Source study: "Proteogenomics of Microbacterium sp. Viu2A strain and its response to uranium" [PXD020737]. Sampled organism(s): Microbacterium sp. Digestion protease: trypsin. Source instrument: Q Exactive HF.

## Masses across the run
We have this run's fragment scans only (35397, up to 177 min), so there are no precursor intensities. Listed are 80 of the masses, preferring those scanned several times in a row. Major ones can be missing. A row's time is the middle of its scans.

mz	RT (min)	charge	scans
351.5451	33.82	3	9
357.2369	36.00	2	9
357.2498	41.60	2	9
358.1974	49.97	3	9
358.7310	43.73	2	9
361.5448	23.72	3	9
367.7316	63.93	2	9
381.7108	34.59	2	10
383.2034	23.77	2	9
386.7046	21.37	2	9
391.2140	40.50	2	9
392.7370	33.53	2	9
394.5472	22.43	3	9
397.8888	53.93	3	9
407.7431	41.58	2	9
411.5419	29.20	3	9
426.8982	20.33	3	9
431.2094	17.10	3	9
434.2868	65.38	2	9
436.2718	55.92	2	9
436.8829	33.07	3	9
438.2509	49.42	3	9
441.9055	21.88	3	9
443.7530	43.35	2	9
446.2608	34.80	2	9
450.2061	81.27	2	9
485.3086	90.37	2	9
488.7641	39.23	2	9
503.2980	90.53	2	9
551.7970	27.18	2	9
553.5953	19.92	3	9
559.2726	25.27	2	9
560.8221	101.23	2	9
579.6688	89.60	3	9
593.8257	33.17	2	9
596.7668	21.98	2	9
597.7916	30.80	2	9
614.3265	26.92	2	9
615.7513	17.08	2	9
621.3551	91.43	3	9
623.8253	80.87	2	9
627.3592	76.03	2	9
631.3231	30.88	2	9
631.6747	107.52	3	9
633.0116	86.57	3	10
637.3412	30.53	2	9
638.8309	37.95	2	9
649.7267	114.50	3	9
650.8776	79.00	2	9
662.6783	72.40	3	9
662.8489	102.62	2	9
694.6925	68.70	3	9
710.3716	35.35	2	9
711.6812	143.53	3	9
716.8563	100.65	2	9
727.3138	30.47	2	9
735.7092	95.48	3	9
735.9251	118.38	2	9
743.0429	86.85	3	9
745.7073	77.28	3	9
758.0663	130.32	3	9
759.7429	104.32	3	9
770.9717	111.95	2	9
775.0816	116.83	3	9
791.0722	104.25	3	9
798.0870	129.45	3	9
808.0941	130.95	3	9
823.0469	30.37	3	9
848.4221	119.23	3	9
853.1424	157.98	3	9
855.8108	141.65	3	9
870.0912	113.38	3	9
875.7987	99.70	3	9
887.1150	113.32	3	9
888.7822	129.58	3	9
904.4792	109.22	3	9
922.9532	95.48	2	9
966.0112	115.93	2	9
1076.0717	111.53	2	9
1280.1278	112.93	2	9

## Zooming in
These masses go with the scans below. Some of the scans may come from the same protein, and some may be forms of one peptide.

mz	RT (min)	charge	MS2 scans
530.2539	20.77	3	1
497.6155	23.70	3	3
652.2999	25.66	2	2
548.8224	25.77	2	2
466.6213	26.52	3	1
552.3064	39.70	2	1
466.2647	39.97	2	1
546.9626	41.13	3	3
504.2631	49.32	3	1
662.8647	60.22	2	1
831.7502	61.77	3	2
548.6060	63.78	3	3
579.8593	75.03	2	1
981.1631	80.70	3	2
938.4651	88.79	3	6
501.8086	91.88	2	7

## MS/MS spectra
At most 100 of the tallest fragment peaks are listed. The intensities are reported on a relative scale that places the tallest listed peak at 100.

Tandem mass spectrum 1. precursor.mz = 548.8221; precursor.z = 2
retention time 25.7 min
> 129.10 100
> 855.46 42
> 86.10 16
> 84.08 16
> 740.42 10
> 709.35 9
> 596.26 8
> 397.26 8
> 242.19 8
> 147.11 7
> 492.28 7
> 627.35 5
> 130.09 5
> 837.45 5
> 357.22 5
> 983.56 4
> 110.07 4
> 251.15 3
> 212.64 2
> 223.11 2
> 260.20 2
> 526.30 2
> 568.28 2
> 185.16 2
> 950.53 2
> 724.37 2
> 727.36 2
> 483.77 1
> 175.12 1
Marked peaks: y1 147.11; y2 260.20; y3 397.26; y4 526.30; y5 627.35; y6 740.42; y7 855.46; y8 983.56; y8++ 492.28; b2 242.19; b3 357.22; b7 837.45; b8 950.53; y1-H2O 129.10; y1-NH3 130.09; y8-NH3++ 483.77; internal-HL 251.15; imm. K-NH3 84.08; imm. L/I 86.10; imm. H 110.07
Proposed peptide: IKDLTEHLK
Est. probability: 0.99
From: 30S ribosomal protein S15 (rpsO, A0ACD4B244, Microbacterium maritypicum)

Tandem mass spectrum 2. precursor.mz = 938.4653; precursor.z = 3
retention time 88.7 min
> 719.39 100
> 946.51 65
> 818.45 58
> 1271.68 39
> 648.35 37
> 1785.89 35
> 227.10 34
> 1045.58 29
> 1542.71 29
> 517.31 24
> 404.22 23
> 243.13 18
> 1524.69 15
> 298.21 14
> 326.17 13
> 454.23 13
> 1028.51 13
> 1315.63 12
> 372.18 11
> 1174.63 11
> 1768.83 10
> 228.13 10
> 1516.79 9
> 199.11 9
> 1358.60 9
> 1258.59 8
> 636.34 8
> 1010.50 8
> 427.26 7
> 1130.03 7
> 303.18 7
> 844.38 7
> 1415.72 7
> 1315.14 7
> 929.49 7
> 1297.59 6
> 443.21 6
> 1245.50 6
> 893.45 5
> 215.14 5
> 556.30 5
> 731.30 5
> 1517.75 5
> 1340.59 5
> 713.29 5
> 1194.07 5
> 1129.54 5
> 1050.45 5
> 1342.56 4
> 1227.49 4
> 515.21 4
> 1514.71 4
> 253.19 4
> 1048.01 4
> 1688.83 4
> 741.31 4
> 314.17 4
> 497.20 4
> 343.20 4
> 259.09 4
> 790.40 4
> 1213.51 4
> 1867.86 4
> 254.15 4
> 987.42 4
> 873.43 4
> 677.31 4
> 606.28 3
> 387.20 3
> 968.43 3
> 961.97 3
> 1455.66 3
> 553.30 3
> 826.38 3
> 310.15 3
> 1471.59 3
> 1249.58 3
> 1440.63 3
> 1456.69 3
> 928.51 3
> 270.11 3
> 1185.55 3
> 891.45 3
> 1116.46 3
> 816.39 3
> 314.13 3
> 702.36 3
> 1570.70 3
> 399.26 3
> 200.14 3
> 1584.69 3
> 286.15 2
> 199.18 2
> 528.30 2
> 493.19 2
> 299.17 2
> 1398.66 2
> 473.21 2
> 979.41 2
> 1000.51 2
Marked peaks: y2 303.18; y3 404.22; y4 517.31; y5 648.35; y6 719.39; y7 818.45; y8 946.51; y9 1045.58; y10 1174.63; y11 1271.68; y11++ 636.34; y13 1415.72; y14 1516.79; y16 1688.83; y17 1785.89; y17++ 893.45; y18++ 961.97; y21++ 1129.54; y22++ 1194.07; y23++ 1258.59; y24++ 1315.14; b3 298.21; b4 427.26; b5 556.30; b7 790.40; b8 891.45; b9 1028.51; b12 1297.59; b13 1398.66; b14 1455.66; b15 1542.71; b17 1768.83; b18 1867.86; b20++ 1048.01; y2-NH3 286.15; y3-NH3 387.20; y6-NH3 702.36; y8-H2O 928.51; y8-NH3 929.49; y22-NH3++ 1185.55; y23-H2O++ 1249.58; b8-H2O 873.43; b9-H2O 1010.50; b15-H2O 1524.69; a4 399.26; a5 528.30; a9 1000.51; a15 1514.71; internal-PE-CO 199.11; internal-VQ-CO 200.14; internal-LT 215.14; internal-PE 227.10; internal-VQ 228.13; internal-IE 243.13; internal-EE 259.09; internal-PGD 270.11; internal-QVA 299.17; internal-ATH 310.15; internal-SPE 314.13; internal-PEV 326.17; internal-LTQ 343.20; internal-IEE 372.18; internal-PEVQ 454.23; internal-YATH 473.21; internal-EEYA 493.19; internal-PGDTGS 515.21; internal-PEVQV 553.30; y24++ M+1 1315.63
Proposed peptide: AIIEEYATHPGDTGSPEVQVAMLTQR
Est. probability: 0.99
From: 30S ribosomal protein S15 (rpsO, A0ACD4B244, Microbacterium maritypicum)

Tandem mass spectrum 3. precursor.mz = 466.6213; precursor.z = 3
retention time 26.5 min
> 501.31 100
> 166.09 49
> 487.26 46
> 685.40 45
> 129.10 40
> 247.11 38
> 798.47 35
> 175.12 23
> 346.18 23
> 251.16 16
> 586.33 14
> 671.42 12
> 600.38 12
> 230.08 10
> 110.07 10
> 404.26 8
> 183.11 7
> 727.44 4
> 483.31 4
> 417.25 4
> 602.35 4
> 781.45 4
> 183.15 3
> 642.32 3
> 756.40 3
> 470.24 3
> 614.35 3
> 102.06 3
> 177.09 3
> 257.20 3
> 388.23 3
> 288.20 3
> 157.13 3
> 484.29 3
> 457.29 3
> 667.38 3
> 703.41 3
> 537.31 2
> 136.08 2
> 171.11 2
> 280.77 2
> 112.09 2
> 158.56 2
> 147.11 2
Marked peaks: nothing assigned
Proposed peptide: unknown

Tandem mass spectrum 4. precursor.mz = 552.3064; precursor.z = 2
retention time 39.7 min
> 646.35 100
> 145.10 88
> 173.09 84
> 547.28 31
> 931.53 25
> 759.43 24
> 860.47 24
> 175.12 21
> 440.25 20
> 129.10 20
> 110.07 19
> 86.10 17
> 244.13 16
Marked peaks: y1 175.12; y5 547.28; y6 646.35; y7 759.43; y8 860.47; y9 931.53; b2 173.09; b3 244.13; b5-H2O 440.25; a2 145.10; imm. L/I 86.10
Proposed peptide: TAATIVSGEVR
Est. probability: 0.99
From: Amidohydrolase family protein (PWF71_17160, A0AAJ6AQK0, Microbacterium maritypicum)

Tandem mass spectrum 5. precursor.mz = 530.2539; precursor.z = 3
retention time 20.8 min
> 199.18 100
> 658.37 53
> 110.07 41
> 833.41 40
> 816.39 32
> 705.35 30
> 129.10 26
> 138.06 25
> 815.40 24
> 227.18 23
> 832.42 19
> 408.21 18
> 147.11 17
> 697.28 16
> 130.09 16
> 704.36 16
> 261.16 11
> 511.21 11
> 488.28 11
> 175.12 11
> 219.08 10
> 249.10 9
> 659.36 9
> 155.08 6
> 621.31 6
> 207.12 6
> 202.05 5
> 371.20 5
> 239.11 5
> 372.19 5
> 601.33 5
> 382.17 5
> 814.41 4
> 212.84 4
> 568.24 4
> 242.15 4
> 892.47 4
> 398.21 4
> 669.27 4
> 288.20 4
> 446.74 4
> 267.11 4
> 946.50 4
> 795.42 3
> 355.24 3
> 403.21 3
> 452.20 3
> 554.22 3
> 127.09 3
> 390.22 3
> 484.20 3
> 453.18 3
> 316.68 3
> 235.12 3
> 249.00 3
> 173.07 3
Marked peaks: y1 175.12; y6 601.33; y7 658.37; y8 795.42; y8++ 398.21; y9 892.47; y9++ 446.74; b3 382.17; b4 511.21; b5 568.24; b6 697.28; internal-AGL 242.15; imm. H 110.07
Proposed peptide: [Acetyl]-TTHEGEPHGAGLGQR
Est. probability: 0.99
From: Membrane protein (MLI01_01560, A0A4Y4B0K3, Microbacterium maritypicum)

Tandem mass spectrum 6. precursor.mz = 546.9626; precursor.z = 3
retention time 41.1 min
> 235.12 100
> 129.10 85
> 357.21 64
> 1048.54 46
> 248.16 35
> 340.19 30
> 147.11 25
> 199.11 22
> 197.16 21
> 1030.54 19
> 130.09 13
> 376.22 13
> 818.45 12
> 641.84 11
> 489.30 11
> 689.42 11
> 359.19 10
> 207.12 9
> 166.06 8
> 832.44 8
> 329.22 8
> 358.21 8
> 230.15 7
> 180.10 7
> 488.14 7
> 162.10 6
Marked peaks: y1 147.11; y2 248.16; y3 376.22; y4 489.30; y6 689.42; y7 818.45; y9 1048.54; y11++ 641.84; b3 357.21; y1-H2O 129.10; y1-NH3 130.09; y2-H2O 230.15; y3-H2O 358.21; y3-NH3 359.19; y3-NH3++ 180.10; y9-H2O 1030.54; b3-NH3 340.19; a3 329.22; internal-PH-CO 207.12; internal-PH 235.12
Proposed peptide: KIDPHTEESLIQTK
Est. probability: 0.99
From: Response regulator transcription factor (NMQ05_13535, A0ACD4B3V8, Microbacterium maritypicum)

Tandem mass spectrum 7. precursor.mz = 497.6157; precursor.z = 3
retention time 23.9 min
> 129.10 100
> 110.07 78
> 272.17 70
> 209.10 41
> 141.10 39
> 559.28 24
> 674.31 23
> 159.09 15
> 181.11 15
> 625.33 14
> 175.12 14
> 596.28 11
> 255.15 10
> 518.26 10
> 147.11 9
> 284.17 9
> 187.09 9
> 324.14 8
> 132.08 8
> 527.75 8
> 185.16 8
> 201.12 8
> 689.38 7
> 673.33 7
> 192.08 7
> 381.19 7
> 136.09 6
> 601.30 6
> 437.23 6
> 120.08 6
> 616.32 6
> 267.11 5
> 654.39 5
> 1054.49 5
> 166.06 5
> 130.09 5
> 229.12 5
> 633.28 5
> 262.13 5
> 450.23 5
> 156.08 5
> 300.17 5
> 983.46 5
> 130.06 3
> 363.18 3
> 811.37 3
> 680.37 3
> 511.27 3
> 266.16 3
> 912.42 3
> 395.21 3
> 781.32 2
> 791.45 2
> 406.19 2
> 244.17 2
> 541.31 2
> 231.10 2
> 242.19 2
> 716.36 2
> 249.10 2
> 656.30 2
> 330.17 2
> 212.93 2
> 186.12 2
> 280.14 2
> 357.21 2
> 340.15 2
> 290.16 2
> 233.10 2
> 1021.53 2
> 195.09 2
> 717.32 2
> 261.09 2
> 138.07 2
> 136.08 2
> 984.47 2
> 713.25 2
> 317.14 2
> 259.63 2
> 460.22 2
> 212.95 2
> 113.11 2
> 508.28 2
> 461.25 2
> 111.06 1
Compared with scan 1, the neutral mass is about 394.20 Da heavier. Recurring here: that scan's b2, b3 and y1. Shifted by that mass, divided by the ion's charge: that scan's y2 to 654.39 (y5 here), y3 to 791.45 (y6 here), y5 to 1021.53 (y8 here), y8++ to 689.38 (y11++ here).
Marked peaks: y1 147.11; y2 284.17; y4 541.31; y5 654.39; y6 791.45; y8 1021.53; y8++ 511.27; y10++ 625.33; y11++ 689.38; b2 242.19; b3 357.21; y1-H2O 129.10; y1-NH3 130.09; y2-H2O 266.16; y3-H2O 395.21; y10-H2O++ 616.32; y11-H2O++ 680.37; internal-DLT 330.17; imm. H 110.07
Proposed peptide: IKDLTEHLKEHK
Est. probability: 0.99
From: 30S ribosomal protein S15 (rpsO, A0ACD4B244, Microbacterium maritypicum)

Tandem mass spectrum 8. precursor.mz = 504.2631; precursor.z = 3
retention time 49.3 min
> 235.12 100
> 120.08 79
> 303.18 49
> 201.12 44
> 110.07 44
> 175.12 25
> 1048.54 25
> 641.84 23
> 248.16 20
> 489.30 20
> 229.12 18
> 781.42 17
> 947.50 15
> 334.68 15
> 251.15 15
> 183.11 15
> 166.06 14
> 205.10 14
Relative to scan 6, this peptide measures about 128.10 Da lighter. The peaks in common include scan 6's y2, y4, y9 and y11++. Moved by the same mass: that scan's b3 to 229.12 (b2 here).
Marked peaks: y2 248.16; y4 489.30; y8 947.50; y9 1048.54; y11++ 641.84; b2 229.12; a2 201.12; imm. H 110.07
Proposed peptide: IDPHTEESLIQTK
Est. probability: 0.90
From: Response regulator transcription factor (NMQ05_13535, A0ACD4B3V8, Microbacterium maritypicum)

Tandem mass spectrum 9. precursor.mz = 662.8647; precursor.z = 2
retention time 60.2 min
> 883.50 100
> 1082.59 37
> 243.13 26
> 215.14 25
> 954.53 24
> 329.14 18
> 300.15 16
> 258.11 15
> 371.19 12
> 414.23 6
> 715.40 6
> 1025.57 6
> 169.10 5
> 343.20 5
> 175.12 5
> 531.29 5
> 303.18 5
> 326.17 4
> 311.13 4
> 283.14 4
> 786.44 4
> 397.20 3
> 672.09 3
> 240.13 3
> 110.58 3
Marked peaks: y1 175.12; y3 303.18; y5 531.29; y7 715.40; y8 786.44; y9 883.50; y10 954.53; y11 1025.57; y12 1082.59; b2 243.13; b3 300.15; b4 371.19; a2 215.14; a4 343.20; internal-AP 169.10; internal-AAP 240.13; internal-EGA 258.11; internal-EGAA 329.14
Proposed peptide: IEGAAPAALVEGAR
Est. probability: 0.99
From: Metal-dependent hydrolase (F6W70_06660, A0AAD3X4S2, Microbacterium maritypicum)

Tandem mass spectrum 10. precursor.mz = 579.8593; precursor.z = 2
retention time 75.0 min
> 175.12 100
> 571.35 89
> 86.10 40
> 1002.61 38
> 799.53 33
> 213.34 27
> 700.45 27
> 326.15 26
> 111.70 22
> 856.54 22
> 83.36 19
Marked peaks: y1 175.12; y9 1002.61; b6 700.45; b7 799.53; b8 856.54; prec-NH3++ 571.35; imm. L/I 86.10
Proposed peptide: RGLFLLVGQR
Est. probability: 0.99
From: 30S ribosomal protein S15 (rpsO, A0ACD4B244, Microbacterium maritypicum)

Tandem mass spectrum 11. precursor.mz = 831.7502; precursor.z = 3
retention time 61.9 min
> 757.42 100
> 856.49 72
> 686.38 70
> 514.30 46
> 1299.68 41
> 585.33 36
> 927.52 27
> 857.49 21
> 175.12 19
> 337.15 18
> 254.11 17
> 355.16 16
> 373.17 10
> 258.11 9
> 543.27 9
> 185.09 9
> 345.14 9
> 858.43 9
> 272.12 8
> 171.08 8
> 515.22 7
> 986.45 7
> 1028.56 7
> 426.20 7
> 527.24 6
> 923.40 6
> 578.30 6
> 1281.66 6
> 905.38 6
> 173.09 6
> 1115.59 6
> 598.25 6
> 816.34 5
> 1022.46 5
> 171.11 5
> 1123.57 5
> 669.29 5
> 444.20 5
Marked peaks: nothing assigned
Proposed peptide: no reliable match

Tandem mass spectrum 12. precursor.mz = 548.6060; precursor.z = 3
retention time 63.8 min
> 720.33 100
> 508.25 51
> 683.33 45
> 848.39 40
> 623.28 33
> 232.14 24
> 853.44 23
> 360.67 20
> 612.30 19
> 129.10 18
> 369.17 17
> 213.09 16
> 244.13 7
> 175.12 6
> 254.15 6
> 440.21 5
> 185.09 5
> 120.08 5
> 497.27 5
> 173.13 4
Marked peaks: y1 175.12; y2 232.14; y4 508.25; y5 623.28; y6 720.33; y6++ 360.67; y8 848.39; b2 244.13; b5 497.27; b6 612.30; b7 683.33; b9 853.44; internal-DP-CO 185.09; internal-DP 213.09; internal-PGV 254.15; internal-DPGV 369.17; internal-PGVDA 440.21; imm. F 120.08
Proposed peptide: KDPGVDALGAPDFEGR
Est. probability: 0.99
From: Metal-dependent hydrolase (F6W70_06660, A0AAD3X4S2, Microbacterium maritypicum)

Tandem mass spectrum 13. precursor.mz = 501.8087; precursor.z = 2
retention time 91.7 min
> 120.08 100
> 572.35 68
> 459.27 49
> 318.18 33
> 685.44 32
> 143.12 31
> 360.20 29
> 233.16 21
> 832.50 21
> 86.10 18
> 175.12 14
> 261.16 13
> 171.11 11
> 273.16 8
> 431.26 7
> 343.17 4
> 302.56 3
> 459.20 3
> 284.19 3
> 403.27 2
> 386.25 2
Marked peaks: y1 175.12; y3 360.20; y4 459.27; y5 572.35; y6 685.44; y7 832.50; b2 171.11; b3 318.18; b4 431.26; y3-NH3 343.17; a2 143.12; a4 403.27; internal-LF-CO 233.16; internal-LF 261.16; imm. L/I 86.10; imm. F 120.08
Proposed peptide: GLFLLVGQR
Est. probability: 0.99
From: 30S ribosomal protein S15 (rpsO, A0ACD4B244, Microbacterium maritypicum)

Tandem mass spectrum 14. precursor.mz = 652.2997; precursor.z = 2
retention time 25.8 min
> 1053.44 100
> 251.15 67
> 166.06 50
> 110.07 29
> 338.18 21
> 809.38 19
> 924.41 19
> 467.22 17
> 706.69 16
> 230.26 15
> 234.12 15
Marked peaks: y2 338.18; y3 467.22; y7 809.38; y8 924.41; y9 1053.44; b2 251.15; imm. H 110.07
Proposed peptide: IHEDGAVDEYR
Est. probability: 0.99
From: Metal-dependent hydrolase (F6W70_06660, A0AAD3X4S2, Microbacterium maritypicum)

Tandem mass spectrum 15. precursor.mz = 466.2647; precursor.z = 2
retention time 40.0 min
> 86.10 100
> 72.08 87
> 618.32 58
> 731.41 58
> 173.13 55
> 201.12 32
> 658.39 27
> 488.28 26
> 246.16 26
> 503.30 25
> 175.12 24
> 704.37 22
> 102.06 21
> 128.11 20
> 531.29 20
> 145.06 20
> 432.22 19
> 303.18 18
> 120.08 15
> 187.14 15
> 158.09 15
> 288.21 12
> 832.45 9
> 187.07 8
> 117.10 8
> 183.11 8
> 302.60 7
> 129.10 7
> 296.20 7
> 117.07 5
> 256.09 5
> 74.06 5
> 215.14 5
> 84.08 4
Marked peaks: y1 175.12; y2 246.16; y3 303.18; y4 432.22; y5 531.29; y6 618.32; y7 731.41; y8 832.45; b2 201.12; y1-NH3 158.09; b2-H2O 183.11; b3-H2O 296.20; a2 173.13; internal-EG 187.07; internal-TL-CO 187.14; internal-TL 215.14; imm. V 72.08; imm. T 74.06; imm. L/I 86.10; imm. E 102.06
Proposed peptide: VTLSVEGAR
Est. probability: 0.99
From: Metal-dependent hydrolase (F6W70_06660, A0AAD3X4S2, Microbacterium maritypicum)

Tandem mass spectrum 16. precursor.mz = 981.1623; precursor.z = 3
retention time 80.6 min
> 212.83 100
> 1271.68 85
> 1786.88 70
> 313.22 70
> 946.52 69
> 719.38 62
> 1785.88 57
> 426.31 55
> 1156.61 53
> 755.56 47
Compared with scan 2, this peptide measures about 128.09 Da heavier. Shared peaks include that scan's y6, y8, y11 and y17. Shifted by that mass: scan 2's b3 to 426.31 (b4 here), b9 to 1156.61 (b10 here).
Marked peaks: y6 719.38; y8 946.52; y11 1271.68; y17 1785.88; b3 313.22; b4 426.31; b10 1156.61; y17 M+1 1786.88
Proposed peptide: KAIIEEYATHPGDTGSPEVQVAMLTQR
Est. probability: 0.60
Alternative assignments: another sequence or form, probability 0.40
From: 30S ribosomal protein S15 (rpsO, A0ACD4B244, Microbacterium maritypicum), if the peptide is right

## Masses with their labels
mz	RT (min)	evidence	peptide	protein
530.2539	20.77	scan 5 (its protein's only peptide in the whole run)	[Acetyl]-TTHEGEPHGAGLGQR	Membrane protein (A0A4Y4B0K3) (rests on one peptide)
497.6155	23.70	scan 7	IKDLTEHLKEHK	rpsO
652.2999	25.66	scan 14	IHEDGAVDEYR	Metal-dependent hydrolase (A0AAD3X4S2)
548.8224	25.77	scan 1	IKDLTEHLK	rpsO
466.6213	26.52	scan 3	unlabelled	-
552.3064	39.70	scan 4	TAATIVSGEVR	Amidohydrolase family protein (A0AAJ6AQK0)
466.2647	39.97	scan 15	VTLSVEGAR	Metal-dependent hydrolase (A0AAD3X4S2)
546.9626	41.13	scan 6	KIDPHTEESLIQTK	Response regulator transcription factor (A0ACD4B3V8)
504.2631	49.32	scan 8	IDPHTEESLIQTK	Response regulator transcription factor (A0ACD4B3V8)
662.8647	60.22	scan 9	IEGAAPAALVEGAR	Metal-dependent hydrolase (A0AAD3X4S2)
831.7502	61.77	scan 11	unlabelled	-
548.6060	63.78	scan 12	KDPGVDALGAPDFEGR	Metal-dependent hydrolase (A0AAD3X4S2)
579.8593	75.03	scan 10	RGLFLLVGQR	rpsO
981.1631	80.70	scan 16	KAIIEEYATHPGDTGSPEVQVAMLTQR (uncertain)	rpsO, if the peptide is right
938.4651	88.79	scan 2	AIIEEYATHPGDTGSPEVQVAMLTQR	rpsO
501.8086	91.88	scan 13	GLFLLVGQR	rpsO

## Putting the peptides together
- Scans 1, 2, 7, 10 and 13: 5 peptides of 30S ribosomal protein S15 (rpsO, A0ACD4B244, Microbacterium maritypicum). These scans cover residues 10-47 and 54-63 of its 89 residues. Scan 16 may belong here too.
- Scans 6 and 8: 2 peptides of Response regulator transcription factor (NMQ05_13535, A0ACD4B3V8, Microbacterium maritypicum). These scans cover residues 204-217 of its 230 residues.
- Scans 9, 12, 14 and 15: 4 peptides of Metal-dependent hydrolase (F6W70_06660, A0AAD3X4S2, Microbacterium maritypicum). These scans cover residues 102-124, 152-167 and 174-184 of its 288 residues.